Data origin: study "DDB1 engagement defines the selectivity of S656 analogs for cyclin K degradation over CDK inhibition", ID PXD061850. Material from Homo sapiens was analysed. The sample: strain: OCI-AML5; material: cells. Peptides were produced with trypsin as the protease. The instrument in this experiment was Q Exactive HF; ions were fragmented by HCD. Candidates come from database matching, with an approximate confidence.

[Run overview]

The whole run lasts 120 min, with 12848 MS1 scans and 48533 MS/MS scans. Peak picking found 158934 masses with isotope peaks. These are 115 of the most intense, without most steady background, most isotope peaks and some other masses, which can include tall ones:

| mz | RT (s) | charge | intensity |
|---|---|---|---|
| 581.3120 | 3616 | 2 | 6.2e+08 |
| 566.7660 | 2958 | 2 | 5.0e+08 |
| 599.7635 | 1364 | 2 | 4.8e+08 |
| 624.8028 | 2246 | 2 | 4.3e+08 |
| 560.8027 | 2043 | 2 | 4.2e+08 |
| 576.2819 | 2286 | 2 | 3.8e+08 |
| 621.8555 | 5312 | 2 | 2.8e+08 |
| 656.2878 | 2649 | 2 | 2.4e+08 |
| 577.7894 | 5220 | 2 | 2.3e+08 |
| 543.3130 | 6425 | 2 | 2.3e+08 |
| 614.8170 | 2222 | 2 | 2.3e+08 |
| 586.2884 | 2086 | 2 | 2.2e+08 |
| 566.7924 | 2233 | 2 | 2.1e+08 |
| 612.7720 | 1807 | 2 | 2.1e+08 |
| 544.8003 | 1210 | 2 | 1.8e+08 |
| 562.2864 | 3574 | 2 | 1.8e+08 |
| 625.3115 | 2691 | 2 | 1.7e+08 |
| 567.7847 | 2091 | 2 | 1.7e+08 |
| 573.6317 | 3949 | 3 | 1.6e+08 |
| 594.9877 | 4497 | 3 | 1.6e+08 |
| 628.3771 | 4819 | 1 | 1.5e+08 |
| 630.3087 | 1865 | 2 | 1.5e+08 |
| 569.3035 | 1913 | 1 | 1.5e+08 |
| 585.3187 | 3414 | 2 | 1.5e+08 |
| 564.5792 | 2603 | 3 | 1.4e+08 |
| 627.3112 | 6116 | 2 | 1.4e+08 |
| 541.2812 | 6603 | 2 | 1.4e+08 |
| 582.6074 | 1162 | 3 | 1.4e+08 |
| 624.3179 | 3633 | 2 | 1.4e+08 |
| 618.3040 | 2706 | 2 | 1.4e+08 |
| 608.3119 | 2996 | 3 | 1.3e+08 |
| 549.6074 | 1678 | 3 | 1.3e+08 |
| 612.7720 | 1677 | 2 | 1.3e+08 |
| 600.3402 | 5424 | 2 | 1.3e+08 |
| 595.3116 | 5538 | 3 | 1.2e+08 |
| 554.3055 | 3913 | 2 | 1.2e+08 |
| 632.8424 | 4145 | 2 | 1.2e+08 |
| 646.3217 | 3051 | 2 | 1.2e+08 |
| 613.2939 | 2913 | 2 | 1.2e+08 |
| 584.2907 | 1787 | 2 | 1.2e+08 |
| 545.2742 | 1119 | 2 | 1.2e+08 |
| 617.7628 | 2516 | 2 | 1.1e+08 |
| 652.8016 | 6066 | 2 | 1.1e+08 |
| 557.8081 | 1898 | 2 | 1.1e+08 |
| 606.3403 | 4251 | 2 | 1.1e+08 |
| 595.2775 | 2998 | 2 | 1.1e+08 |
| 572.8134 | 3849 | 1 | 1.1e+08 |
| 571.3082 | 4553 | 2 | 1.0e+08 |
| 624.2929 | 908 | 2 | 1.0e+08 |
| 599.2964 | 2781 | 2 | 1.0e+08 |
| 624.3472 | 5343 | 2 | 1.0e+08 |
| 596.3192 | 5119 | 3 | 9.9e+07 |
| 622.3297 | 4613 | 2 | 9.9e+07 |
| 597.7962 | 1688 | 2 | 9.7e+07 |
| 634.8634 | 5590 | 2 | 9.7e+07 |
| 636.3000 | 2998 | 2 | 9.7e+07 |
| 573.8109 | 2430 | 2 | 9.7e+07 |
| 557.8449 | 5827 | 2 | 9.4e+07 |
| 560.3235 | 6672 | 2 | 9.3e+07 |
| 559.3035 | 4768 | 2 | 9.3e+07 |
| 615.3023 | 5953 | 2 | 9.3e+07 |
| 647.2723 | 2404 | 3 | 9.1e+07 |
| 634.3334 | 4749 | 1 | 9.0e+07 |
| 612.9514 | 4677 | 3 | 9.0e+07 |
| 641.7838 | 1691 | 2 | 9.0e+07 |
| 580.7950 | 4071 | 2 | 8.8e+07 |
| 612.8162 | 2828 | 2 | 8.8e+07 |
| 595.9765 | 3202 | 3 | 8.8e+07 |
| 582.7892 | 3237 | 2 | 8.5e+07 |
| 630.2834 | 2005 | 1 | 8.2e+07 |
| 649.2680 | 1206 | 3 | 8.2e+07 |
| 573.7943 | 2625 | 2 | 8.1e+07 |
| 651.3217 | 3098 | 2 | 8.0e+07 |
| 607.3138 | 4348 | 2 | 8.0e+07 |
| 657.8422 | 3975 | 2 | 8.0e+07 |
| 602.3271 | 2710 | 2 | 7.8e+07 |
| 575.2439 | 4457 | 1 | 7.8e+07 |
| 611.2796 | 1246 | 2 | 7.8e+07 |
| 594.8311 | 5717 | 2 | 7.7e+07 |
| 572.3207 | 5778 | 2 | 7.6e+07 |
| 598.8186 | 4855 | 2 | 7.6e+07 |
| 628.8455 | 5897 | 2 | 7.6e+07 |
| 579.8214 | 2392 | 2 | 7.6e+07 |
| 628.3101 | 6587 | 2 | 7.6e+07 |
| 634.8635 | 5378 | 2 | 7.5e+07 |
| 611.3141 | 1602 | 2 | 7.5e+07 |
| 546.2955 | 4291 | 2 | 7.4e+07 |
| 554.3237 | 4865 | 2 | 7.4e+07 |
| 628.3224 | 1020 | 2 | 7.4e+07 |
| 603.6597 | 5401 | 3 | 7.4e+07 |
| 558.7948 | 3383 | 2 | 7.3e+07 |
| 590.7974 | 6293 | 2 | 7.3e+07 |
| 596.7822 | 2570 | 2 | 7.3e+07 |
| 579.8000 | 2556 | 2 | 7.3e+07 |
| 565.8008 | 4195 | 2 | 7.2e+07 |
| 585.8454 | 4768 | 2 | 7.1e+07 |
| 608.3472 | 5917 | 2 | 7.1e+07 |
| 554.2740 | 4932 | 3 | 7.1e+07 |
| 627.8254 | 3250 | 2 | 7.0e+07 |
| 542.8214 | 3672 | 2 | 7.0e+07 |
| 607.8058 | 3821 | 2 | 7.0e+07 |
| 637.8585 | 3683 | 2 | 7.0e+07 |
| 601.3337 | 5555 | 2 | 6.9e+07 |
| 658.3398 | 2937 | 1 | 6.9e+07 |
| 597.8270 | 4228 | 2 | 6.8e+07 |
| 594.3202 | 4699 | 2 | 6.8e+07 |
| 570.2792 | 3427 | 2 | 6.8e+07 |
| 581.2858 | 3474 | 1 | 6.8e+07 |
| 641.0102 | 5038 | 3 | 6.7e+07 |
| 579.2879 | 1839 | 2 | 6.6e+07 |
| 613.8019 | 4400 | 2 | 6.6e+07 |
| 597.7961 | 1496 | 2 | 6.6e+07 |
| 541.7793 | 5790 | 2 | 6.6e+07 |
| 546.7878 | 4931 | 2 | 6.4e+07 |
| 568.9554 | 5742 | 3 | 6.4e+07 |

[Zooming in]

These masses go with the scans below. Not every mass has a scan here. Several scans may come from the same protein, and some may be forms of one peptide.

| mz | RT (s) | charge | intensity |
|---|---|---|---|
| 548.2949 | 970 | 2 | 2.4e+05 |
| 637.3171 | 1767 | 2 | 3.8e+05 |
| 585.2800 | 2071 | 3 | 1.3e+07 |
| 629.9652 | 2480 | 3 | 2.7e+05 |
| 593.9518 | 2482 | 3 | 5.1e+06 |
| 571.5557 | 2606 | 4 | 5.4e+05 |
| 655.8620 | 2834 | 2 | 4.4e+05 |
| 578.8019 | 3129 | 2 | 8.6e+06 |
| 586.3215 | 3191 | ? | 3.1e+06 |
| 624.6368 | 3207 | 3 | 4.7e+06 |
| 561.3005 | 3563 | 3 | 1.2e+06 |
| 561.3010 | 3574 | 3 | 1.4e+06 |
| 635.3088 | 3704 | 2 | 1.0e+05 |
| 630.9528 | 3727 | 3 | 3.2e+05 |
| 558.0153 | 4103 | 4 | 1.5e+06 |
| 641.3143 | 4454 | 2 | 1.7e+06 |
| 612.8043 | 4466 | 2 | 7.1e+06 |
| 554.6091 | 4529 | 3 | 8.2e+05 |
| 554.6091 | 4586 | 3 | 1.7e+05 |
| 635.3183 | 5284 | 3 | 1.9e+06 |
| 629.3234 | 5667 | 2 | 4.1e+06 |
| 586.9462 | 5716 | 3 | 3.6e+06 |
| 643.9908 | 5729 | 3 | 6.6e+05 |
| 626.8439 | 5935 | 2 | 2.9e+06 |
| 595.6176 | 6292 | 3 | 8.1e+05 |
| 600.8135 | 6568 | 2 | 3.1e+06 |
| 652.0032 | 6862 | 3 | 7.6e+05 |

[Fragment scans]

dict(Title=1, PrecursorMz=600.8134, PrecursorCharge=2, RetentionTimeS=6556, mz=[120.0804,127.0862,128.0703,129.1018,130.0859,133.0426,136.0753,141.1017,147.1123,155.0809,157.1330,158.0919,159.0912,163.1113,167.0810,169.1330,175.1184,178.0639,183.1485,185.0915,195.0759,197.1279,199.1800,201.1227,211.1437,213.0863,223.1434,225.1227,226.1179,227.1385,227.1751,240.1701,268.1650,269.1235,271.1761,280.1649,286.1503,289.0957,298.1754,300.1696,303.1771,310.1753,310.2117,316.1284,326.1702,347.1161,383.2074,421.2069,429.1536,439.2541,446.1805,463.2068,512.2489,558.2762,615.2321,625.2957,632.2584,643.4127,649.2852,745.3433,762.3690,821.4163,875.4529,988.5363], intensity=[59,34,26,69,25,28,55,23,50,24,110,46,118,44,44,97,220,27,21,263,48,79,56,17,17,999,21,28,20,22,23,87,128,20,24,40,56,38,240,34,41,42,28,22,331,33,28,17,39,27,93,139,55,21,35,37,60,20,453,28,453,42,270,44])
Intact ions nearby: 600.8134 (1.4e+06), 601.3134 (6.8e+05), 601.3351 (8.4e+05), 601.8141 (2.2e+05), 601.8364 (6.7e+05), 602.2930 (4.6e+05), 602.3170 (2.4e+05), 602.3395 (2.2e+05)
Best hit: (+26.02)-EGLLLWC(+57.02)QR (good, 90%)
Protein: Alpha-actinin-4 (ACTN4, O43707) (or a close relative)
Annotation:
  128.0703 a1+
  133.0426 imm C(cam)
  158.0919 y1-NH3+
  159.0912 imm W
  175.1184 y1+
  185.0915 a2+
  195.0759 b2-H2O+
  199.1800 internal LL-CO
  213.0863 b2+
  227.1751 internal LL
  286.1503 y2-NH3+
  289.0957 internal C(+57.02)Q
  298.1754 a3+
  300.1696 internal LW
  303.1771 y2+
  326.1702 b3+
  347.1161 internal WC(+57.02)
  439.2541 b4+
  446.1805 y3-NH3+
  463.2068 y3+
  632.2584 y4-NH3+
  649.2852 y4+
  745.3433 y5-NH3+
  762.3690 y5+
  875.4529 y6+
  988.5363 y7+

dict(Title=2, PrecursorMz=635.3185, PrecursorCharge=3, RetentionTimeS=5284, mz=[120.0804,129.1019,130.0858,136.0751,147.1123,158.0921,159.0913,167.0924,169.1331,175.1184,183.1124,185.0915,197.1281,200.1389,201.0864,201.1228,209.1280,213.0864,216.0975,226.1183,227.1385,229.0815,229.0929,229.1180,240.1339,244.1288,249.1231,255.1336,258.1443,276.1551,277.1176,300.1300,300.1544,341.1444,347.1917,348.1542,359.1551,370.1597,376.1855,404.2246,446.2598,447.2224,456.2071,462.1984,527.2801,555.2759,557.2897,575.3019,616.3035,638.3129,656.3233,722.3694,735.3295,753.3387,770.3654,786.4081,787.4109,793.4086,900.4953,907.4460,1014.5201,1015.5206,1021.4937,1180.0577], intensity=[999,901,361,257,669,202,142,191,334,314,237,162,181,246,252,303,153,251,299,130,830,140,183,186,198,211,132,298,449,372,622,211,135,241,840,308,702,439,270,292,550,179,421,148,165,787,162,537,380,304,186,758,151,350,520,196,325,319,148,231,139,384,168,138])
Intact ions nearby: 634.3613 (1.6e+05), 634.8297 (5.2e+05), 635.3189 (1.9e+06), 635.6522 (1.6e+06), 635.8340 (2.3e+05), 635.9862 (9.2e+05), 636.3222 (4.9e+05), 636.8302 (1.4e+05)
Best hit: KDDPVTNLNNAFEVAEK (firm, 99%)
Protein: Alpha-actinin-4 (ACTN4, O43707)
Annotation:
  120.0804 imm F
  129.1019 y1-H2O+
  130.0858 y1-NH3+
  147.1123 y1+
  169.1331 internal PV-CO
  183.1124 internal VT-H2O
  185.0915 internal DP-CO
  197.1281 internal PV
  201.0864 internal AE
  201.1228 internal VT
  213.0864 internal DP
  216.0975 internal TN
  226.1183 b2-H2O+
  229.0929 internal NN
  229.1180 internal EV
  244.1288 b2+
  249.1231 internal FE-CO
  258.1443 y2-H2O+
  276.1551 y2+
  277.1176 internal FE
  300.1300 internal NNA
  300.1544 internal EVA
  341.1444 b3-H2O+
  347.1917 y3+
  348.1542 internal AFE
  359.1551 b3+
  376.1855 internal FEV
  446.2598 y4+
  447.2224 internal AFEV
  456.2071 b4+
  462.1984 internal NAFE
  527.2801 a5+
  555.2759 b5+
  557.2897 y5-H2O+
  575.3019 y5+
  616.3035 y11-NH3++
  638.3129 b6-H2O+
  656.3233 b6+
  722.3694 y6+
  753.3387 b7-NH3+
  770.3654 b7+
  793.4086 y7+
  907.4460 y8+
  1021.4937 y9+

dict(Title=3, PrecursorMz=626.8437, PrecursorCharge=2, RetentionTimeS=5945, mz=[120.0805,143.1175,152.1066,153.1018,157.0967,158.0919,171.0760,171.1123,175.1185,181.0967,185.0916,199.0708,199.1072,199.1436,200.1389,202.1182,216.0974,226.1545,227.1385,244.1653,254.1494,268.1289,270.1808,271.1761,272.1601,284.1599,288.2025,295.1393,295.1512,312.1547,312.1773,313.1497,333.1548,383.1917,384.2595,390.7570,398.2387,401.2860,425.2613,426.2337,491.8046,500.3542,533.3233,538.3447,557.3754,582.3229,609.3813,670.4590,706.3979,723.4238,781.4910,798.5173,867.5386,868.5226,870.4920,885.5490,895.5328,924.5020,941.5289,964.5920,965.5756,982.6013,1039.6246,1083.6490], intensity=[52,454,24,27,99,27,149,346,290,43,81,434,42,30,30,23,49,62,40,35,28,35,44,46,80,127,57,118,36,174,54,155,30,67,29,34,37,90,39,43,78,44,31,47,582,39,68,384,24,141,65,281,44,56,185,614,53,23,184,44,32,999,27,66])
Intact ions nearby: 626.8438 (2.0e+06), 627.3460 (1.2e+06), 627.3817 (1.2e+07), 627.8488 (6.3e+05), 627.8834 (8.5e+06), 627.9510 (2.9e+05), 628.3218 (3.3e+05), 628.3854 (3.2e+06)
Best hit: (+26.02)-DGLAFNALIHR (fair, 80%)
Protein: Alpha-actinin-4 (ACTN4, O43707) (or a close relative), if the peptide is right
Annotation:
  120.0805 imm F
  158.0919 y1-NH3+
  171.0760 a2+
  175.1185 y1+
  199.0708 b2+
  284.1599 a3+
  295.1512 y2-NH3+
  312.1547 b3+
  312.1773 y2+
  333.1548 internal AFN
  383.1917 b4+
  425.2613 y3+
  538.3447 y4+
  609.3813 y5+
  706.3979 y6-NH3+
  723.4238 y6+
  870.4920 y7+
  924.5020 y8-NH3+
  941.5289 y8+

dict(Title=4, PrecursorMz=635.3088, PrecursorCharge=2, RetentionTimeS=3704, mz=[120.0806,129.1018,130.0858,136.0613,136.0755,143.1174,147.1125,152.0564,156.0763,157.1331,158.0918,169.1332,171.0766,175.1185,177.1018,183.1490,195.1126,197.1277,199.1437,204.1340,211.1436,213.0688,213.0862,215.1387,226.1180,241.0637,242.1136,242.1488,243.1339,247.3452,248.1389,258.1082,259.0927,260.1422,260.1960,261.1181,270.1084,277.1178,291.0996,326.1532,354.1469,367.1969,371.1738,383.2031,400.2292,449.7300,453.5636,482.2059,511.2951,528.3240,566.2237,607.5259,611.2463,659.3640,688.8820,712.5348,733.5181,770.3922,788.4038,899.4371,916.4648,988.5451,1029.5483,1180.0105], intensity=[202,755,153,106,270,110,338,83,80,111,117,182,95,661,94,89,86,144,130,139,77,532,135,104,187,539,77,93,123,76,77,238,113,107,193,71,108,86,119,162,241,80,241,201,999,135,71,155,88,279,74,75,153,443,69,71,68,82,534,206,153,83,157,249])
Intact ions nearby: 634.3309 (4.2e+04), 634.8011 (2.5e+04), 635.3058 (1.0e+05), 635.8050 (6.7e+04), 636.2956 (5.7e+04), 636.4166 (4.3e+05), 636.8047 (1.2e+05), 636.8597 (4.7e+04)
Best hit: C(+39.99)PLQEMKPQR (fair, 75%)
Protein: ATP-dependent RNA helicase DDX55 (DDX55, Q8NHQ9), if the peptide is right
Annotation:
  158.0918 y1-NH3+
  175.1185 y1+
  183.1490 internal PL-CO
  211.1436 internal PL
  213.0688 a2+
  226.1180 internal PQ
  241.0637 b2+
  242.1488 internal LQ
  258.1082 internal QE
  260.1422 internal MK
  326.1532 a3+
  354.1469 b3+
  383.2031 y3-NH3+
  400.2292 y3+
  449.7300 y7-H2O++
  482.2059 b4+
  511.2951 y4-NH3+
  528.3240 y4+
  611.2463 b5+
  659.3640 y5+
  770.3922 y6-H2O+
  788.4038 y6+
  899.4371 y7-NH3+
  916.4648 y7+
  1029.5483 y8+

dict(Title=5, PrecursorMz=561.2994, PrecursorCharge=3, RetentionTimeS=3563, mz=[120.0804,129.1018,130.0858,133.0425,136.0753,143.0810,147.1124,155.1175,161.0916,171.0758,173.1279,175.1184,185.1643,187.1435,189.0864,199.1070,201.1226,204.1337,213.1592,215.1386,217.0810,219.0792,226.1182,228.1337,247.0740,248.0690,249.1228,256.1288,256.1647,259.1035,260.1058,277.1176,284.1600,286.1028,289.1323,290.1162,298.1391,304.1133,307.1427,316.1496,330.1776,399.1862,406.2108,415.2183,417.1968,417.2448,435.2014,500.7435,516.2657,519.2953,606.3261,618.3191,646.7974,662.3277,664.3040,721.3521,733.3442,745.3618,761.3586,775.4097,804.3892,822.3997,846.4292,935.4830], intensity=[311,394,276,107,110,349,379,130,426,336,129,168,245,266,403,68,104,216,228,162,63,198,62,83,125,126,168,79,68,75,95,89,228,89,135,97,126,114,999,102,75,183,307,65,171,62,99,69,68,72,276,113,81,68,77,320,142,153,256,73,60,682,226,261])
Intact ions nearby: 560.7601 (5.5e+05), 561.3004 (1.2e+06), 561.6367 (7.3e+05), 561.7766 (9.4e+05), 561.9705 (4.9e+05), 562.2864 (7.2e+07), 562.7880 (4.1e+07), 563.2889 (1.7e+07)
Best hit: no peptide assigned

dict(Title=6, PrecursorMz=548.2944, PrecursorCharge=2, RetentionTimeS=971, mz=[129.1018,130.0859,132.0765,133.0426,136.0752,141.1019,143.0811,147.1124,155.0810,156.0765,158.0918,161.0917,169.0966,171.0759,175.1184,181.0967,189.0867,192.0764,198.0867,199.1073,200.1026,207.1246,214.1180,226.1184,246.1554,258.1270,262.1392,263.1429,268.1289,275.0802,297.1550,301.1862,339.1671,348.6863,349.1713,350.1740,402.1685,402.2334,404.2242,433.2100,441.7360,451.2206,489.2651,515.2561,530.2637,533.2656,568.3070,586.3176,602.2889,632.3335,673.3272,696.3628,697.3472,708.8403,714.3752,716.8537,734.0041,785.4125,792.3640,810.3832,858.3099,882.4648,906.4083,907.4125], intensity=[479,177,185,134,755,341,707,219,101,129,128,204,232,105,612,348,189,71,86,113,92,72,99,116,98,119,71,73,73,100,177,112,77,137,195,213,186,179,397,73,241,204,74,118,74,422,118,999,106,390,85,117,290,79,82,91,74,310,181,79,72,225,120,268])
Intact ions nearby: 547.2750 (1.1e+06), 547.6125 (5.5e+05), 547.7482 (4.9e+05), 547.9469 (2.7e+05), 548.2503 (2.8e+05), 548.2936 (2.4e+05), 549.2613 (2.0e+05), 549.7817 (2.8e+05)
Best hit: AAAPAQPSTGPK (firm, 99%)
Protein: Amyloid beta A4 precursor protein-binding family B member 1-interacting protein (APBB1IP, Q7Z5R6)
Annotation:
  129.1018 y1-H2O+
  130.0859 y1-NH3+
  143.0811 b2+
  147.1124 y1+
  214.1180 b3+
  297.1550 internal PAQ
  301.1862 y3+
  348.6863 y7-H2O++
  402.2334 y4+
  441.7360 y9++
  489.2651 y5+
  568.3070 y6-H2O+
  586.3176 y6+
  696.3628 y7-H2O+
  697.3472 y7-NH3+
  714.3752 y7+
  785.4125 y8+
  882.4648 y9+

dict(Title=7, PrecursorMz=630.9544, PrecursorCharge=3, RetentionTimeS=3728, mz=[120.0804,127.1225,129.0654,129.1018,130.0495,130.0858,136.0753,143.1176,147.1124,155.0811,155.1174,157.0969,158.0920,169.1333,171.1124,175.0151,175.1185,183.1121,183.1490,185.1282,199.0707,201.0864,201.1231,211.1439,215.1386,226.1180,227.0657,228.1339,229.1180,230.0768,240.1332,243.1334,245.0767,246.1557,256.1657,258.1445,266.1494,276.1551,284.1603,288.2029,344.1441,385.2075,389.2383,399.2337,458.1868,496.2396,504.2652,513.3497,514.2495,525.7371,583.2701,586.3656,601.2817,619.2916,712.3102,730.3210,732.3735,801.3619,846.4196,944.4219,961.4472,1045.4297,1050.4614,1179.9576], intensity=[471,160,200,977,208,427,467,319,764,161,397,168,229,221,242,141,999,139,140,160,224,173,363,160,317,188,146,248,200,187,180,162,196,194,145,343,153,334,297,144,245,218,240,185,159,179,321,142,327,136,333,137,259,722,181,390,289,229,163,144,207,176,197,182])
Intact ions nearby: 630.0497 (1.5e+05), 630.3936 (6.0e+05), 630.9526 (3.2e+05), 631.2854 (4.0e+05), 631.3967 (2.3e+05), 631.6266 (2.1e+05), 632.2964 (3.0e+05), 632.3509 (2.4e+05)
Best hit: (+26.02)-KETESEAEDNLDDLEK (good, 90%)
Protein: Serine/arginine repetitive matrix protein 1 (SRRM1, Q8IYB3)
Annotation:
  127.1225 a1+
  129.1018 y1-H2O+
  130.0858 y1-NH3+
  147.1124 y1+
  155.1174 b1+
  201.0864 internal EA
  201.1231 internal LD-CO
  215.1386 internal LE-CO
  227.0657 internal ED-H2O
  228.1339 internal NL
  229.1180 internal LD
  230.0768 internal DN
  243.1334 internal LE
  245.0767 internal ED
  256.1657 a2+
  258.1445 y2-H2O+
  266.1494 b2-H2O+
  276.1551 y2+
  284.1603 b2+
  344.1441 internal LDD
  385.2075 b3+
  389.2383 y3+
  458.1868 internal DNLD
  496.2396 b4-H2O+
  504.2652 y4+
  514.2495 b4+
  583.2701 b5-H2O+
  601.2817 b5+
  619.2916 y5+
  712.3102 b6-H2O+
  730.3210 b6+
  732.3735 y6+
  801.3619 b7+
  846.4196 y7+
  944.4219 y8-NH3+
  961.4472 y8+
  1045.4297 b9+

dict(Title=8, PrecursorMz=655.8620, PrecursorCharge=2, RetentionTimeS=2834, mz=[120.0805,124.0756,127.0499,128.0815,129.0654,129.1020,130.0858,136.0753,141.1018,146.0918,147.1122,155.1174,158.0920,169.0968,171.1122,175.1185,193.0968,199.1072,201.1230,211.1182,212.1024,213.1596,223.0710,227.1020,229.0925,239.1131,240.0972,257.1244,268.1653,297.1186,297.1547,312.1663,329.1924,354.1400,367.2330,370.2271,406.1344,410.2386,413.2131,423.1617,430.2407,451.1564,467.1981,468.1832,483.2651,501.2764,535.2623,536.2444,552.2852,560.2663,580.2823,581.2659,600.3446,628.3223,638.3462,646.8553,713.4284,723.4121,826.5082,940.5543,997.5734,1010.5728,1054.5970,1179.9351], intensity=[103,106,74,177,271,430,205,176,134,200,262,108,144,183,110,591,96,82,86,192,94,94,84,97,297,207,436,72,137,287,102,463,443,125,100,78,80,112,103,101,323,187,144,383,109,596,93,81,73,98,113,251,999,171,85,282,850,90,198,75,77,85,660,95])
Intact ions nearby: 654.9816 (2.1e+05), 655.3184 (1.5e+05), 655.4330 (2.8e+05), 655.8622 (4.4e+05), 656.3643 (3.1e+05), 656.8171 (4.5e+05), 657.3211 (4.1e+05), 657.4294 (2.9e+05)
Best hit: QQGGNIIVATPGR (firm, 99%)
Protein: ATP-dependent RNA helicase DDX55 (DDX55, Q8NHQ9)
Annotation:
  158.0920 y1-NH3+
  171.1122 internal VA
  175.1185 y1+
  199.1072 internal TP
  213.1596 internal IV
  229.0925 internal GGN
  239.1131 b2-H2O+
  240.0972 b2-NH3+
  257.1244 b2+
  297.1186 b3-NH3+
  312.1663 y3-NH3+
  329.1924 y3+
  354.1400 b4-NH3+
  413.2131 y4-NH3+
  430.2407 y4+
  467.1981 b5-H2O+
  468.1832 b5-NH3+
  483.2651 y5-H2O+
  501.2764 y5+
  580.2823 b6-H2O+
  581.2659 b6-NH3+
  600.3446 y6+
  646.8553 precursor-H2O++
  713.4284 y7+
  826.5082 y8+
  940.5543 y9+
  997.5734 y10+
  1054.5970 y11+

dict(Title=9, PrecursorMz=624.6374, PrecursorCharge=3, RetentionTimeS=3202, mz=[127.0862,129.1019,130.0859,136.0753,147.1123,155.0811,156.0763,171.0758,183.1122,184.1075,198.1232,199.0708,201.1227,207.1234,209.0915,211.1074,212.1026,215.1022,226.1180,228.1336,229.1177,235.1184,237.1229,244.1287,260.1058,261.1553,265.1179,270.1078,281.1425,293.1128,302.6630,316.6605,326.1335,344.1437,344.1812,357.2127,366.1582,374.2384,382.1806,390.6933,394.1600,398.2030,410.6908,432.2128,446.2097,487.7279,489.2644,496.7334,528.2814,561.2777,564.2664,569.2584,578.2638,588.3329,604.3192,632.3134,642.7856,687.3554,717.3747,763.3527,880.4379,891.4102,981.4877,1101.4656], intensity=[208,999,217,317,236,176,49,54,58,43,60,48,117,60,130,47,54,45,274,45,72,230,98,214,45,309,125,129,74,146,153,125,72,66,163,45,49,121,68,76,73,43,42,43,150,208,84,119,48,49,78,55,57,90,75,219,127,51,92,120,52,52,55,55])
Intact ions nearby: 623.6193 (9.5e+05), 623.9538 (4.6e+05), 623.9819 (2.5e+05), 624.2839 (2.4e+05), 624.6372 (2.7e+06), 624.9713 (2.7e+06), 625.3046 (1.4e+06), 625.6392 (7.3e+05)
Best hit: (+26.02)-AGDKPHMQTYEVDLNK (good, 90%)
Protein: Succinate dehydrogenase [ubiquinone] iron-sulfur subunit, mitochondrial (SDHB, P21912)
Annotation:
  127.0862 a2+
  129.1019 y1-H2O+
  130.0859 y1-NH3+
  136.0753 imm Y
  147.1123 y1+
  155.0811 b2+
  201.1227 internal EV-CO
  207.1234 internal PH-CO
  211.1074 internal EV-H2O
  215.1022 internal VD
  228.1336 internal LN
  229.1177 internal EV
  235.1184 internal PH
  237.1229 internal TY-CO
  244.1287 y2-NH3+
  260.1058 internal MQ
  261.1553 y2+
  265.1179 internal TY
  270.1078 b3+
  293.1128 internal YE
  316.6605 b6++
  326.1335 internal EVD-H2O
  344.1437 internal EVD
  357.2127 y3-NH3+
  366.1582 internal PHM
  374.2384 y3+
  382.1806 b7++
  394.1600 internal TYE
  398.2030 b4+
  432.2128 y7-NH3++
  446.2097 b8++
  487.7279 b9-H2O++
  489.2644 y4+
  496.7334 b9++
  569.2584 b10-H2O++
  578.2638 b10++
  588.3329 y5+
  604.3192 a6+
  632.3134 b6+
  642.7856 b11++
  717.3747 y6+
  763.3527 b7+
  880.4379 y7+
  891.4102 b8+
  981.4877 y8+

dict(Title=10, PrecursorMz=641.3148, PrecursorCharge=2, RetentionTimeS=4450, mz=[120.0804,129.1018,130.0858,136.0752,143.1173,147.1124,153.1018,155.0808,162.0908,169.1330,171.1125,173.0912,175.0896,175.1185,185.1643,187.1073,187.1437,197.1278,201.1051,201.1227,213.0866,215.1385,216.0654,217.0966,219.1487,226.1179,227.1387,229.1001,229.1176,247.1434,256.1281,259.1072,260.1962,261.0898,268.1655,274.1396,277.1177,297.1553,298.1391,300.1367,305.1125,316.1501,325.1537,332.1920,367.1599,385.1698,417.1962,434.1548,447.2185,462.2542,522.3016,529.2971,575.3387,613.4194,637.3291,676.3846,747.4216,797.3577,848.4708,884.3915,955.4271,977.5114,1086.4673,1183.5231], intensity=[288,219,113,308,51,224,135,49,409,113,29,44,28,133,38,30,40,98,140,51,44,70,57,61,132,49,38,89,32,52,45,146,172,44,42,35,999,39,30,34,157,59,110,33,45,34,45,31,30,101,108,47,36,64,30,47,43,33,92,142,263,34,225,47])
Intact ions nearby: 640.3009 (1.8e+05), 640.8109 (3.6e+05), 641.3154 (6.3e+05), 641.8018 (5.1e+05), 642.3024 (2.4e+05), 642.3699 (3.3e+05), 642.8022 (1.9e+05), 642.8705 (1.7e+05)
Best hit: (+26.02)-DYETATLSDIK (good, 85%)
Protein: Alpha-actinin-4 (ACTN4, O43707)
Annotation:
  129.1018 y1-H2O+
  130.0858 y1-NH3+
  136.0752 imm Y
  147.1124 y1+
  256.1281 internal TAT-H2O
  260.1962 y2+
  274.1396 internal TAT
  277.1177 a2+
  298.1391 internal LSD-H2O
  305.1125 b2+
  316.1501 internal LSD
  417.1962 internal TLSD
  434.1548 b3+
  462.2542 y4+
  575.3387 y5+
  676.3846 y6+
  747.4216 y7+
  848.4708 y8+
  977.5114 y9+

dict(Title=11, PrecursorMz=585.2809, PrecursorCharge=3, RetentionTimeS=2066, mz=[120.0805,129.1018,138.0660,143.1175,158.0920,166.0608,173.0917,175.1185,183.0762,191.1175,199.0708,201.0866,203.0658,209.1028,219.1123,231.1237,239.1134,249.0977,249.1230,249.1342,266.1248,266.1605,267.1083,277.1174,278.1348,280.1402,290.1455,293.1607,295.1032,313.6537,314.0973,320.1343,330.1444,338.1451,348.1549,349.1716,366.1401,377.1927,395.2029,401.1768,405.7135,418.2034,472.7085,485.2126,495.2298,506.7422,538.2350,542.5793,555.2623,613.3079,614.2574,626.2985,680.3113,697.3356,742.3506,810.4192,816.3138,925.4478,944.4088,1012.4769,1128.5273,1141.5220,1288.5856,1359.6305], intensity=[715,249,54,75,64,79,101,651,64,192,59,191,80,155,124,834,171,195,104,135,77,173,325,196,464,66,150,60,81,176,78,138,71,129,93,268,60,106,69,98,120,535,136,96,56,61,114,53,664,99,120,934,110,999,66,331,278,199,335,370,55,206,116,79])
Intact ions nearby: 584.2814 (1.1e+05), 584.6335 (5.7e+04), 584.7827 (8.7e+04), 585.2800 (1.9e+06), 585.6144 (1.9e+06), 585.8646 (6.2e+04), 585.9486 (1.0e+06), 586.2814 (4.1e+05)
Best hit: KHEAFESDLAAHQDR (firm, 99%)
Protein: Alpha-actinin-4 (ACTN4, O43707) (or a close relative)
Annotation:
  120.0805 imm F
  158.0920 y1-NH3+
  173.0917 internal EA-CO
  175.1185 y1+
  183.0762 internal EA-H2O
  191.1175 internal AF-CO
  201.0866 internal EA
  203.0658 internal SD
  209.1028 internal AH
  219.1123 internal AF
  239.1134 internal HE-CO
  249.0977 internal HE-H2O
  249.1230 internal FE-CO
  249.1342 b2-NH3+
  266.1248 internal HQ
  266.1605 b2+
  267.1083 internal HE
  277.1174 internal FE
  278.1348 y4++
  280.1402 internal AAH
  290.1455 y2+
  313.6537 y5++
  320.1343 internal HEA-H2O
  330.1444 internal EAF-H2O
  338.1451 internal HEA
  348.1549 internal EAF
  349.1716 y6++
  377.1927 b3-H2O+
  395.2029 b3+
  401.1768 y3-NH3+
  405.7135 y7++
  418.2034 y3+
  472.7085 b8++
  485.2126 internal HEAF
  506.7422 y9++
  538.2350 y4-NH3+
  542.5793 y14+++
  555.2623 y4+
  613.3079 b5+
  626.2985 y5+
  680.3113 y12++
  697.3356 y6+
  742.3506 b6+
  810.4192 y7+
  925.4478 y8+
  944.4088 b8+
  1012.4769 y9+
  1128.5273 b10+
  1141.5220 y10+
  1288.5856 y11+
  1359.6305 y12+

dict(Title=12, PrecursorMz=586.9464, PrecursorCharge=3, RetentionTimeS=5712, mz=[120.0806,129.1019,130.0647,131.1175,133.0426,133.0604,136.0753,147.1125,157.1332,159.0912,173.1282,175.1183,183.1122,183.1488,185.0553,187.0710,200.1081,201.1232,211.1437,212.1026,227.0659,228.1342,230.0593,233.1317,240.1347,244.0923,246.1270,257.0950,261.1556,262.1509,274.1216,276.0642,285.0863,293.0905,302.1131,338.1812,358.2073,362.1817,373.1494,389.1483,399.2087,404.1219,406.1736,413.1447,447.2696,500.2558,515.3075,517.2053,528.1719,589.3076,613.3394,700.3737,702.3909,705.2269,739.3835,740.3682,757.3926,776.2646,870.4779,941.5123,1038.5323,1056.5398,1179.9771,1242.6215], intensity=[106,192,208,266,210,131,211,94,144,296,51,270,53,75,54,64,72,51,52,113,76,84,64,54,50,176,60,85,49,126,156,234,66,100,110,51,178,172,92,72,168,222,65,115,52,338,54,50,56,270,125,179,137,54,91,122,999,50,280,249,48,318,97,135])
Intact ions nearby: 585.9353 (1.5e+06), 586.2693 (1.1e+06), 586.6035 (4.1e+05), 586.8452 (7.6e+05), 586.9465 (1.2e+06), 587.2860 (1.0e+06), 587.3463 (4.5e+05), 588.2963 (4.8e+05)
Best hit: IC(+57.02)DQWDALGSLTHSR (firm, 99%)
Protein: Alpha-actinin-4 (ACTN4, O43707)
Annotation:
  133.0426 imm C(cam)
  159.0912 imm W
  173.1282 internal SL-CO
  175.1183 y1+
  183.1122 internal SL-H2O
  187.0710 internal DA
  200.1081 y3++
  201.1232 internal SL
  244.0923 internal DQ
  246.1270 a2+
  262.1509 y2+
  274.1216 b2+
  276.0642 internal C(+57.02)D
  302.1131 internal WD
  373.1494 internal WDA
  389.1483 b3+
  399.2087 y3+
  404.1219 internal C(+57.02)DQ
  500.2558 y4+
  517.2053 b4+
  613.3394 y5+
  700.3737 y6+
  739.3835 y7-H2O+
  740.3682 y7-NH3+
  757.3926 y7+
  870.4779 y8+
  941.5123 y9+
  1038.5323 y10-H2O+
  1056.5398 y10+
  1242.6215 y11+

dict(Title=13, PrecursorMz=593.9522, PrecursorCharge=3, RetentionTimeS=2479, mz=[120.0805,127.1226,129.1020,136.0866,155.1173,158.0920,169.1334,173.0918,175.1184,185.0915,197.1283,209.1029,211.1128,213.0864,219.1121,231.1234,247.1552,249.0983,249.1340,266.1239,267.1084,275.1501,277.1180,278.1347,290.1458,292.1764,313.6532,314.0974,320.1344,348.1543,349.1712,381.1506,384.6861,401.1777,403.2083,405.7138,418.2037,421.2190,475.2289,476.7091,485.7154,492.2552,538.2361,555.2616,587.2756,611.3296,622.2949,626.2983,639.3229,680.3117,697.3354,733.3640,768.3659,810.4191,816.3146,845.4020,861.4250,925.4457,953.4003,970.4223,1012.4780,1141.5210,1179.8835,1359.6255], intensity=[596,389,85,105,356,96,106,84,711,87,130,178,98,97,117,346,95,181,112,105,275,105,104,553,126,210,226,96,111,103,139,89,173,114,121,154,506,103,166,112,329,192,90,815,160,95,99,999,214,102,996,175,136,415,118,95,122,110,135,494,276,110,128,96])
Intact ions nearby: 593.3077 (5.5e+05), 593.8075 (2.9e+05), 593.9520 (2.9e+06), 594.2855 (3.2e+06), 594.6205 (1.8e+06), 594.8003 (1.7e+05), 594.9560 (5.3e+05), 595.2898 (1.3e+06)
Relative to scan 11, this peptide measures about 26.01 Da heavier. Shared peaks include that scan's y6++, y7+, y7++, y8+, y9+, y10+, y12+ and y12++. Shifted by that mass: that scan's b2+ to 292.1764, b3+ to 421.2190, b5+ to 639.3229, b6+ to 768.3659, b8+ to 970.4223.
Best hit: (+26.02)-KHEAFESDLAAHQDR (good, 90%)
Protein: Alpha-actinin-4 (ACTN4, O43707) (or a close relative)
Annotation:
  120.0805 imm F
  127.1226 a1+
  155.1173 b1+
  158.0920 y1-NH3+
  175.1184 y1+
  209.1029 internal AH
  211.1128 b3++
  219.1121 internal AF
  249.0983 internal HE-H2O
  266.1239 internal HQ
  267.1084 internal HE
  275.1501 b2-NH3+
  277.1180 internal FE
  278.1347 y4++
  290.1458 y2+
  292.1764 b2+
  313.6532 y5++
  348.1543 internal EAF
  349.1712 y6++
  381.1506 internal HQD
  384.6861 b6++
  401.1777 y3-NH3+
  403.2083 b3-H2O+
  405.7138 y7++
  418.2037 y3+
  421.2190 b3+
  475.2289 b4-NH3+
  476.7091 b8-H2O++
  485.7154 b8++
  492.2552 b4+
  538.2361 y4-NH3+
  555.2616 y4+
  611.3296 a5+
  622.2949 b5-NH3+
  626.2983 y5+
  639.3229 b5+
  680.3117 y12++
  697.3354 y6+
  768.3659 b6+
  810.4191 y7+
  925.4457 y8+
  953.4003 b8-NH3+
  970.4223 b8+
  1012.4780 y9+
  1141.5210 y10+
  1359.6255 y12+

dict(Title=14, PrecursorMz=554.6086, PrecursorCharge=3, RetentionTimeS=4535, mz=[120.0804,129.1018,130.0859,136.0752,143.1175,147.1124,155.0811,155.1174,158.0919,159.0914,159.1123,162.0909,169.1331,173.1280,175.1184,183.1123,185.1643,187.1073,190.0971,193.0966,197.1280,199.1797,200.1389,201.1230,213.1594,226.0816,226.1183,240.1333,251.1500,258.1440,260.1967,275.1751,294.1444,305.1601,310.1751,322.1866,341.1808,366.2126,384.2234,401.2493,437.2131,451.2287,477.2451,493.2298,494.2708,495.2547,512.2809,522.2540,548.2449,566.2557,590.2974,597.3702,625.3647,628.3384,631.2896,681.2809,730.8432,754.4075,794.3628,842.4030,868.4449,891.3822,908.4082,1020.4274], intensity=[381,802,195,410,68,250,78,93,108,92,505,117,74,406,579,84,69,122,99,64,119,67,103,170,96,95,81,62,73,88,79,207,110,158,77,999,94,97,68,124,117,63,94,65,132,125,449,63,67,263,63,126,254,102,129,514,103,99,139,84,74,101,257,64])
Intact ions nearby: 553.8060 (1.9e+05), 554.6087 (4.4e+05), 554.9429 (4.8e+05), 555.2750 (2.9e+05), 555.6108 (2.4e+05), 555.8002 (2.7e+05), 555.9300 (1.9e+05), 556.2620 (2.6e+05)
Best hit: (+26.02)-KAGTQIENIDEDFR (tentative, 40%)
Protein: Alpha-actinin-4 (ACTN4, O43707), if the peptide is right
Annotation:
  120.0804 imm F
  155.1174 b1+
  158.0919 y1-NH3+
  175.1184 y1+
  305.1601 y2-NH3+
  322.1866 y2+
  366.2126 b4-H2O+
  384.2234 b4+
  437.2131 y3+
  494.2708 b5-H2O+
  495.2547 b5-NH3+
  512.2809 b5+
  548.2449 y4-H2O+
  566.2557 y4+
  597.3702 a6+
  625.3647 b6+
  631.2896 y10-NH3++
  681.2809 y5+
  754.4075 b7+
  794.3628 y6+
  868.4449 b8+
  891.3822 y7-NH3+
  908.4082 y7+
  1020.4274 y8-NH3+

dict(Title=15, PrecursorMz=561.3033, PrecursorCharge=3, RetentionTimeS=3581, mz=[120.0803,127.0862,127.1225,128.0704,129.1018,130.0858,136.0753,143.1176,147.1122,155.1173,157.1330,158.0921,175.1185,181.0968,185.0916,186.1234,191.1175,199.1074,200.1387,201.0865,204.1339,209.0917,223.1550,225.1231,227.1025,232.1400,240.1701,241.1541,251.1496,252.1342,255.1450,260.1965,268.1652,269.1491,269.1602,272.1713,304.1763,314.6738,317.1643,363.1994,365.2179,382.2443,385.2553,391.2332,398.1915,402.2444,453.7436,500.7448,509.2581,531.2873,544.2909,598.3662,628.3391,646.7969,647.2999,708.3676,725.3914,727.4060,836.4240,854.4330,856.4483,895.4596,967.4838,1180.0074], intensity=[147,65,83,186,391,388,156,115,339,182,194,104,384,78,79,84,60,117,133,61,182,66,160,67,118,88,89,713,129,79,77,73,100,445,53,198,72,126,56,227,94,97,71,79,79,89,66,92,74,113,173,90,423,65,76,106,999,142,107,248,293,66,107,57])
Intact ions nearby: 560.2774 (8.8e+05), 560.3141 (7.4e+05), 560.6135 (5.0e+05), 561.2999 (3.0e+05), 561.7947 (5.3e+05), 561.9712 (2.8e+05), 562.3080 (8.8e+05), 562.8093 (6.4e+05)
Best hit: (+26.02)-KNIPEGSHQYELLK (tentative, 40%)
Protein: MOB kinase activator 1A (MOB1A, Q9H8S9) (or a close relative), if the peptide is right
Annotation:
  127.1225 a1+
  129.1018 y1-H2O+
  130.0858 y1-NH3+
  136.0753 imm Y
  147.1122 y1+
  155.1173 b1+
  251.1496 b2-H2O+
  252.1342 b2-NH3+
  260.1965 y2+
  269.1602 b2+
  365.2179 b3-NH3+
  382.2443 b3+
  500.7448 b9-NH3++
  509.2581 b9++
  646.7969 b11-NH3++
  647.2999 b11-NH3++ 13C

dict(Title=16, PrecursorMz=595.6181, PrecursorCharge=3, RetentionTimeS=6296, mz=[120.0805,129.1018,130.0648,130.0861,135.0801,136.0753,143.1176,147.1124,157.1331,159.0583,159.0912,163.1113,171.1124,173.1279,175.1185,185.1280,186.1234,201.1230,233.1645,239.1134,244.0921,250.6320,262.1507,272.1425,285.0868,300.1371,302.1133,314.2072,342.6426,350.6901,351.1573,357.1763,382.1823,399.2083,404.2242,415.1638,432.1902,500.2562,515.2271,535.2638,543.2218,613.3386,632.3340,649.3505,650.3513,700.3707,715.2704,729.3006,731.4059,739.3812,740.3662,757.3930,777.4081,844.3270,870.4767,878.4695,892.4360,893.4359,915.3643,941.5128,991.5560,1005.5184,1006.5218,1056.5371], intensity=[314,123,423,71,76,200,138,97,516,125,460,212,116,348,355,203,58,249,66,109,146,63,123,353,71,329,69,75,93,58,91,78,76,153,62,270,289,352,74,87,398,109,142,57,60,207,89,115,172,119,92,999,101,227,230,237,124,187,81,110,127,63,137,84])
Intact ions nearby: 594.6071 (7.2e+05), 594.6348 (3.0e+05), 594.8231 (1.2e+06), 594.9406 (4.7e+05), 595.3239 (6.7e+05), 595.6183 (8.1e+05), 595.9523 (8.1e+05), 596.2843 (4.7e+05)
Compared with scan 12, the neutral mass is about 26.02 Da heavier. Recurring here: scan 12's y3+, y4+, y5+, y6+, y7+, y8+, y9+ and y10+. Moved by the same mass: scan 12's b2+ to 300.1371, b3+ to 415.1638, b4+ to 543.2218.
Best hit: (+26.02)-IC(+57.02)DQWDALGSLTHSR (good, 90%)
Protein: Alpha-actinin-4 (ACTN4, O43707)
Annotation:
  143.1176 internal LG-CO
  157.1331 internal AL-CO
  159.0912 imm W
  171.1124 internal LG
  173.1279 internal SL-CO
  175.1185 y1+
  185.1280 internal AL
  201.1230 internal SL
  239.1134 internal TH
  244.0921 internal DQ
  250.6320 y4++
  262.1507 y2+
  272.1425 a2+
  300.1371 b2+
  302.1133 internal WD
  350.6901 y6++
  357.1763 internal DALG
  382.1823 y3-NH3+
  399.2083 y3+
  415.1638 b3+
  500.2562 y4+
  515.2271 a4+
  543.2218 b4+
  613.3386 y5+
  700.3707 y6+
  729.3006 b5+
  739.3812 y7-H2O+
  740.3662 y7-NH3+
  757.3930 y7+
  844.3270 b6+
  870.4767 y8+
  915.3643 b7+
  941.5128 y9+
  1056.5371 y10+

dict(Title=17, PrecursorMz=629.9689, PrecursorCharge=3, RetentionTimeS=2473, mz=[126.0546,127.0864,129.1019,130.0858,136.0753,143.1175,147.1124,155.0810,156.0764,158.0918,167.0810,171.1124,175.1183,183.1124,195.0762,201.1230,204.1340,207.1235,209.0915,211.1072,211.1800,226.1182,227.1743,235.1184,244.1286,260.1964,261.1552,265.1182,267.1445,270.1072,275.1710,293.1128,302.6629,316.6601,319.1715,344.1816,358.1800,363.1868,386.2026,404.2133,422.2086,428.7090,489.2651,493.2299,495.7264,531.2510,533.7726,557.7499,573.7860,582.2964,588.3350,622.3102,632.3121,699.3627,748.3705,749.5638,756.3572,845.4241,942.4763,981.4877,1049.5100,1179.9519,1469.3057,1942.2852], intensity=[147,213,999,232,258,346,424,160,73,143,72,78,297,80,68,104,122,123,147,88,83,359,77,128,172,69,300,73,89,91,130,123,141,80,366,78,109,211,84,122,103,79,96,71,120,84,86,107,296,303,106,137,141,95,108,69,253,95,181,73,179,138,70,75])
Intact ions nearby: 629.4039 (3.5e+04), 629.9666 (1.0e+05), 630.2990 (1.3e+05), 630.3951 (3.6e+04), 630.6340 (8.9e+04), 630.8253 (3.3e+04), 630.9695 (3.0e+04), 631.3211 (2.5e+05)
Against scan 9, this peptide measures about 15.99 Da heavier. The peaks in common include scan 9's b3+, b6+, b6++, y1+, y2+, y4+, y5+ and y8+.
Best hit: (+26.02)-AGDKPHM(+15.99)QTYEVDLNK (good, 90%)
Protein: Succinate dehydrogenase [ubiquinone] iron-sulfur subunit, mitochondrial (SDHB, P21912)
Annotation:
  127.0864 a2+
  129.1019 y1-H2O+
  130.0858 y1-NH3+
  136.0753 imm Y
  147.1124 y1+
  155.0810 b2+
  244.1286 y2-NH3+
  261.1552 y2+
  270.1072 b3+
  316.6601 b6++
  489.2651 y4+
  493.2299 internal TYEV
  495.7264 b9-H2O++
  588.3350 y5+
  632.3121 b6+
  699.3627 y6-H2O+
  981.4877 y8+

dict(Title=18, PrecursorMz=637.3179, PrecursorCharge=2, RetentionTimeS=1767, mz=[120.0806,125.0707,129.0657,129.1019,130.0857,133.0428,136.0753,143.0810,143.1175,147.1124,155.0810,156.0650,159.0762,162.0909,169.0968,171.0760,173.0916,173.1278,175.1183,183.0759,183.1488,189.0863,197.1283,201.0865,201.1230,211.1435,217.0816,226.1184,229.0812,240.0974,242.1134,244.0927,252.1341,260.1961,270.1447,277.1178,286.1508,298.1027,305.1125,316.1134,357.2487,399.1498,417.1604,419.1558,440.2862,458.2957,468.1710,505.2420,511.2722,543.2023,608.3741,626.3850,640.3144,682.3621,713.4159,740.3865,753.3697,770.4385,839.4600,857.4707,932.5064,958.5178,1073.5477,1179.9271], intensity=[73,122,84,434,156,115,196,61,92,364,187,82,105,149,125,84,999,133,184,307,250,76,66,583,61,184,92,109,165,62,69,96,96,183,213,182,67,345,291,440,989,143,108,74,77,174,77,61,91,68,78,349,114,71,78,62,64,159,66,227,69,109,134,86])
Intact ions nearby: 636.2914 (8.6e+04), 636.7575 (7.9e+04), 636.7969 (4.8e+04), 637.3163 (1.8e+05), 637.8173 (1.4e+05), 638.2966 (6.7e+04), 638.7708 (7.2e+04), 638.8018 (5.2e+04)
Best hit: (+26.02)-SSDTSGSPATPLK (good, 85%)
Protein: Amyloid beta A4 precursor protein-binding family B member 1-interacting protein (APBB1IP, Q7Z5R6)
Annotation:
  129.1019 y1-H2O+
  130.0857 y1-NH3+
  147.1124 y1+
  169.0968 internal PA
  171.0760 internal TS-H2O
  173.0916 a2+
  183.0759 b2-H2O+
  183.1488 internal PL-CO
  189.0863 internal TS
  201.0865 b2+
  211.1435 internal PL
  217.0816 internal DT
  242.1134 internal GSP
  252.1341 internal PAT-H2O
  260.1961 y2+
  270.1447 internal PAT
  298.1027 b3-H2O+
  316.1134 b3+
  357.2487 y3+
  399.1498 b4-H2O+
  417.1604 b4+
  440.2862 y4-H2O+
  458.2957 y4+
  543.2023 b6-H2O+
  608.3741 y6-H2O+
  626.3850 y6+
  713.4159 y7+
  770.4385 y8+
  839.4600 y9-H2O+
  857.4707 y9+
  958.5178 y10+
  1073.5477 y11+

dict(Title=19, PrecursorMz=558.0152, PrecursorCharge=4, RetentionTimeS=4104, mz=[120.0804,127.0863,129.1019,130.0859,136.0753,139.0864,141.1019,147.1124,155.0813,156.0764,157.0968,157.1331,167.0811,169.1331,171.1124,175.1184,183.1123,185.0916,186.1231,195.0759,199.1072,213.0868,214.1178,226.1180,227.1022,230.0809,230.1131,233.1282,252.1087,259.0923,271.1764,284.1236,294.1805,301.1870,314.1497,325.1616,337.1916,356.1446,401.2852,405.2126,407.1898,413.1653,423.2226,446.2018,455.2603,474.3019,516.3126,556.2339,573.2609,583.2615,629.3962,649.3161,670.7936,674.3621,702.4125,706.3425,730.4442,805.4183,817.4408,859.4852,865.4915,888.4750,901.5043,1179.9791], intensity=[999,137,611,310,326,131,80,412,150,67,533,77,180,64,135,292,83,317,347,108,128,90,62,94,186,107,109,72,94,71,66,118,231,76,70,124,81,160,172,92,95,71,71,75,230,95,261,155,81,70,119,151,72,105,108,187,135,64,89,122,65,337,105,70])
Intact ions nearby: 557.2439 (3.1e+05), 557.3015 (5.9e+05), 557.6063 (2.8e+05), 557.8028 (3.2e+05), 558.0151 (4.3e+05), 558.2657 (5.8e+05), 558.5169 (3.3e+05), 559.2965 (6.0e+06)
Best hit: (+26.02)-ASFNHFDKDHGGALGPEEFK (tentative, 40%)
Protein: Alpha-actinin-4 (ACTN4, O43707), if the peptide is right
Annotation:
  120.0804 imm F
  129.1019 y1-H2O+
  130.0859 y1-NH3+
  147.1124 y1+
  157.0968 a2+
  167.0811 b2-H2O+
  185.0916 b2+
  252.1087 internal HGG
  284.1236 internal GPE
  294.1805 y2+
  314.1497 b3-H2O+
  325.1616 y5++
  356.1446 internal PEE
  405.2126 y3-H2O+
  413.1653 internal GPEE
  423.2226 y3+
  446.2018 b4+
  583.2615 b5+
  649.3161 y5+
  706.3425 y6+

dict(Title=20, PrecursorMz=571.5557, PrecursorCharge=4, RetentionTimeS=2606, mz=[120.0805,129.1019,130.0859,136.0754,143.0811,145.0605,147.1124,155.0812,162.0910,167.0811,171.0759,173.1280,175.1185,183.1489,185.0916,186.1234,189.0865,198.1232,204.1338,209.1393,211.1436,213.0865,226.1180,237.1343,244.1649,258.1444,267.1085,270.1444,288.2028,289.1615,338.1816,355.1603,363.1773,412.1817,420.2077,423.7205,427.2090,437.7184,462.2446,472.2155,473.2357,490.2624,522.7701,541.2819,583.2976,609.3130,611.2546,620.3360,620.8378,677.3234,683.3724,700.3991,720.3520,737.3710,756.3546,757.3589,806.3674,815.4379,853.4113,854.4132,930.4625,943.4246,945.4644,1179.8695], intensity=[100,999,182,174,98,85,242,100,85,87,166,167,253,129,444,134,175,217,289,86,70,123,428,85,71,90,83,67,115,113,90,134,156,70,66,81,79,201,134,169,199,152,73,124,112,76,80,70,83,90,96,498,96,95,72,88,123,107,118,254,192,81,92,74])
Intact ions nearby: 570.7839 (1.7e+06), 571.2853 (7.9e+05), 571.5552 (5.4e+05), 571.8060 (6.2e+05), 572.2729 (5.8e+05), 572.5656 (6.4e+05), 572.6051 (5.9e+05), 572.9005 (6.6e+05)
Best hit: (+26.02)-AQHVFQHAVPQEGKPITNQK (good, 85%)
Protein: Bleomycin hydrolase (BLMH, Q13867)
Annotation:
  120.0805 imm F
  129.1019 y1-H2O+
  130.0859 y1-NH3+
  147.1124 y1+
  198.1232 a2+
  226.1180 b2+
  258.1444 y2-NH3+
  355.1603 internal PQE
  363.1773 b3+
  412.1817 internal PQEG
  437.7184 b7++
  462.2446 b4+
  473.2357 b8++
  490.2624 y4+
  522.7701 b9++
  609.3130 b5+
  620.3360 y11++
  620.8378 y11++ 13C
  683.3724 y6-NH3+
  700.3991 y6+
  737.3710 b6+
  945.4644 b8+

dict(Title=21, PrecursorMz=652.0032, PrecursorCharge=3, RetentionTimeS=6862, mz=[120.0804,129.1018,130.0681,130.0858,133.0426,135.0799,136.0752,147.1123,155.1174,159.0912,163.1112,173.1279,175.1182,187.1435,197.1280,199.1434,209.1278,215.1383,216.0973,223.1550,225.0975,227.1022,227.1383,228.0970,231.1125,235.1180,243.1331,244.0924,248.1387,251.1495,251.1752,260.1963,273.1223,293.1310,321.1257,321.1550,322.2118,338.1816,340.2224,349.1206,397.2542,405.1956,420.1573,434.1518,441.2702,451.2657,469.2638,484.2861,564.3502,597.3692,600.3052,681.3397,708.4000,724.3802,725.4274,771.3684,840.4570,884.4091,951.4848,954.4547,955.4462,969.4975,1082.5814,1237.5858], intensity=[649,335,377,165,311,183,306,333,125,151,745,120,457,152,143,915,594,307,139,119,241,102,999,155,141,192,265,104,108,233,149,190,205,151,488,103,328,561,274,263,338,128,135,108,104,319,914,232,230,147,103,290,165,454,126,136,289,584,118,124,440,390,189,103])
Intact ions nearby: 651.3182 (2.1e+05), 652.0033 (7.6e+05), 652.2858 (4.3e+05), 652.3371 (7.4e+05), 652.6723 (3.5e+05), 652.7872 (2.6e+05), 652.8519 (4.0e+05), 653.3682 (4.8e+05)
Best hit: (+26.02)-ISIEMNGTLEDQLSHLK (good, 90%)
Protein: Alpha-actinin-4 (ACTN4, O43707)
Annotation:
  129.1018 y1-H2O+
  130.0858 y1-NH3+
  147.1123 y1+
  199.1434 a2+
  209.1278 b2-H2O+
  227.1383 b2+
  260.1963 y2+
  322.2118 b3-H2O+
  338.1816 internal LSH
  340.2224 b3+
  397.2542 y3+
  441.2702 a4+
  451.2657 internal LSHL
  469.2638 b4+
  484.2861 y4+
  597.3692 y5+
  600.3052 b5+
  708.4000 y6-NH3+
  725.4274 y6+
  771.3684 b7+
  840.4570 y7+
  951.4848 y8-H2O+
  969.4975 y8+
  1082.5814 y9+

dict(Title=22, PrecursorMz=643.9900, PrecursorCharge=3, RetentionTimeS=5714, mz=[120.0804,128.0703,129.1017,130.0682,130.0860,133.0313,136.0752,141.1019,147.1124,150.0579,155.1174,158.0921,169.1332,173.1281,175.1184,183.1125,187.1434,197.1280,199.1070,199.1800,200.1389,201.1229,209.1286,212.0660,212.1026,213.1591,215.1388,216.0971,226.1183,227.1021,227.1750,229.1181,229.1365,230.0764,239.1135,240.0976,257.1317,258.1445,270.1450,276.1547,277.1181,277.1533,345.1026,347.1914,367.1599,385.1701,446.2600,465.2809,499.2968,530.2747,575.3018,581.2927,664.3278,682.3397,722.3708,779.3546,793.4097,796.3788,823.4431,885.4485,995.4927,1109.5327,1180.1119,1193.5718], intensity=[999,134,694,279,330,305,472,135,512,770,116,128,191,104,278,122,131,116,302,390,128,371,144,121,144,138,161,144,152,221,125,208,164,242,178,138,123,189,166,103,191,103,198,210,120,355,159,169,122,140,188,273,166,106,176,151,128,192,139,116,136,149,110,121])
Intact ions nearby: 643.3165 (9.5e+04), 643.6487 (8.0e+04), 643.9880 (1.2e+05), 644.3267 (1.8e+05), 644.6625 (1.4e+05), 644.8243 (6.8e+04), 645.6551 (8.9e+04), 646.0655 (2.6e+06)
Compared with scan 2, this peptide measures about 26.01 Da heavier. The peaks in common include scan 2's y1+, y2+, y3+, y4+, y5+, y6+ and y7+. Moved by the same mass: scan 2's b2+ to 270.1450, b3+ to 385.1701, b5+ to 581.2927, b6+ to 682.3397, b7+ to 796.3788.
Best hit: (+26.02)-KDDPVTNLNNAFEVAEK (good, 85%)
Protein: Alpha-actinin-4 (ACTN4, O43707)
Annotation:
  120.0804 imm F
  129.1017 y1-H2O+
  130.0682 y2-NH3++
  130.0860 y1-NH3+
  147.1124 y1+
  155.1174 b1+
  258.1445 y2-H2O+
  270.1450 b2+
  276.1547 y2+
  347.1914 y3+
  367.1599 b3-H2O+
  385.1701 b3+
  446.2600 y4+
  575.3018 y5+
  581.2927 b5+
  664.3278 b6-H2O+
  682.3397 b6+
  722.3708 y6+
  779.3546 b7-NH3+
  793.4097 y7+
  796.3788 b7+

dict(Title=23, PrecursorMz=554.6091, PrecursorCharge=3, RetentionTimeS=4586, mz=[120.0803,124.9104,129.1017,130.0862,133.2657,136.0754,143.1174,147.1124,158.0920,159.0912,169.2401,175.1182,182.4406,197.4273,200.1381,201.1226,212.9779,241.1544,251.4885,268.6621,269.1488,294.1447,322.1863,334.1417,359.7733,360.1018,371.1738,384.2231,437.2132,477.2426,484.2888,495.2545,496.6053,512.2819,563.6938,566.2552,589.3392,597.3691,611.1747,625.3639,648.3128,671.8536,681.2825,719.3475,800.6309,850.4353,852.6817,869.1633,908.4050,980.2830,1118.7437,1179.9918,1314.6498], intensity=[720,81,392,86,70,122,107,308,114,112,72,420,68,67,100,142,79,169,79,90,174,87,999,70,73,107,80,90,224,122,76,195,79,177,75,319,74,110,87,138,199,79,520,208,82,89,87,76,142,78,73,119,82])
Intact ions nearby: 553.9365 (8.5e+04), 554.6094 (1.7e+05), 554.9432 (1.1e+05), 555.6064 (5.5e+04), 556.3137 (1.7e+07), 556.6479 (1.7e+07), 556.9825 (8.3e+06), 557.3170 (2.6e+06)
Best hit: (+26.02)-KAGTQIENIDEDFR (speculative, 35%)
Protein: Alpha-actinin-4 (ACTN4, O43707), if the peptide is right
Annotation:
  120.0803 imm F
  158.0920 y1-NH3+
  175.1182 y1+
  322.1863 y2+
  360.1018 internal DED
  384.2231 b4+
  437.2132 y3+
  484.2888 a5+
  495.2545 b5-NH3+
  512.2819 b5+
  566.2552 y4+
  597.3691 a6+
  625.3639 b6+
  681.2825 y5+
  850.4353 b8-H2O+
  908.4050 y7+

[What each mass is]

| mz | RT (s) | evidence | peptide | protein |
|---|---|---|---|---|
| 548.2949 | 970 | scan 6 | AAAPAQPSTGPK | APBB1IP |
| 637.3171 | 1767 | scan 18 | (+26.02)-SSDTSGSPATPLK | APBB1IP |
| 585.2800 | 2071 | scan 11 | KHEAFESDLAAHQDR | ACTN4 (or a close relative) |
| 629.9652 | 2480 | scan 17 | (+26.02)-AGDKPHM(+15.99)QTYEVDLNK | SDHB |
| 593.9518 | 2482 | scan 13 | (+26.02)-KHEAFESDLAAHQDR | ACTN4 (or a close relative) |
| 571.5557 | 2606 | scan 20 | (+26.02)-AQHVFQHAVPQEGKPITNQK | BLMH |
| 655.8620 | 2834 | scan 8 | QQGGNIIVATPGR | DDX55 |
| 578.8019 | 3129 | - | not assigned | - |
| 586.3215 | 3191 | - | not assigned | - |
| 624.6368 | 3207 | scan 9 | (+26.02)-AGDKPHMQTYEVDLNK | SDHB |
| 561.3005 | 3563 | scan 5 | not assigned | - |
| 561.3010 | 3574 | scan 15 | (+26.02)-KNIPEGSHQYELLK (only a guess) | MOB1A (or a close relative), if the peptide is right |
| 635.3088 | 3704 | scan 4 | C(+39.99)PLQEMKPQR (uncertain) | DDX55, if the peptide is right |
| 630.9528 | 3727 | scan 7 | (+26.02)-KETESEAEDNLDDLEK | SRRM1 |
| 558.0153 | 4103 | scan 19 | (+26.02)-ASFNHFDKDHGGALGPEEFK (only a guess) | ACTN4, if the peptide is right |
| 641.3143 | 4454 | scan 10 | (+26.02)-DYETATLSDIK | ACTN4 |
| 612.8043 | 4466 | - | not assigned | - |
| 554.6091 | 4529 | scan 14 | (+26.02)-KAGTQIENIDEDFR (only a guess) | ACTN4, if the peptide is right |
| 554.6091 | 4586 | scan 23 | (+26.02)-KAGTQIENIDEDFR (only a guess) | ACTN4, if the peptide is right |
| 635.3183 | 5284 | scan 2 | KDDPVTNLNNAFEVAEK | ACTN4 |
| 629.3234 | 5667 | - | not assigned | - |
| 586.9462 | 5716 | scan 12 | IC(+57.02)DQWDALGSLTHSR | ACTN4 |
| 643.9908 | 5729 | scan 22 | (+26.02)-KDDPVTNLNNAFEVAEK | ACTN4 |
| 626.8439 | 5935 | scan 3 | (+26.02)-DGLAFNALIHR (uncertain) | ACTN4 (or a close relative), if the peptide is right |
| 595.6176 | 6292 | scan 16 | (+26.02)-IC(+57.02)DQWDALGSLTHSR | ACTN4 |
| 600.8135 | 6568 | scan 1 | (+26.02)-EGLLLWC(+57.02)QR | ACTN4 (or a close relative) |
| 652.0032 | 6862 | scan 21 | (+26.02)-ISIEMNGTLEDQLSHLK | ACTN4 |

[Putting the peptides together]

- Scans 1, 2, 10, 11, 12, 13, 16, 21 and 22: 6 peptides of Alpha-actinin-4 (ACTN4, O43707). These scans cover residues 167-175, 217-233, 440-450, 455-469, 498-512 and 675-691 of its 911 residues. 2 of the peptides could also come from a close relative. Scans 3, 14, 19 and 23 may belong here too.
- Scans 6 and 18: 2 peptides of Amyloid beta A4 precursor protein-binding family B member 1-interacting protein (APBB1IP, Q7Z5R6). These scans cover residues 448-459 and 525-537 of its 666 residues.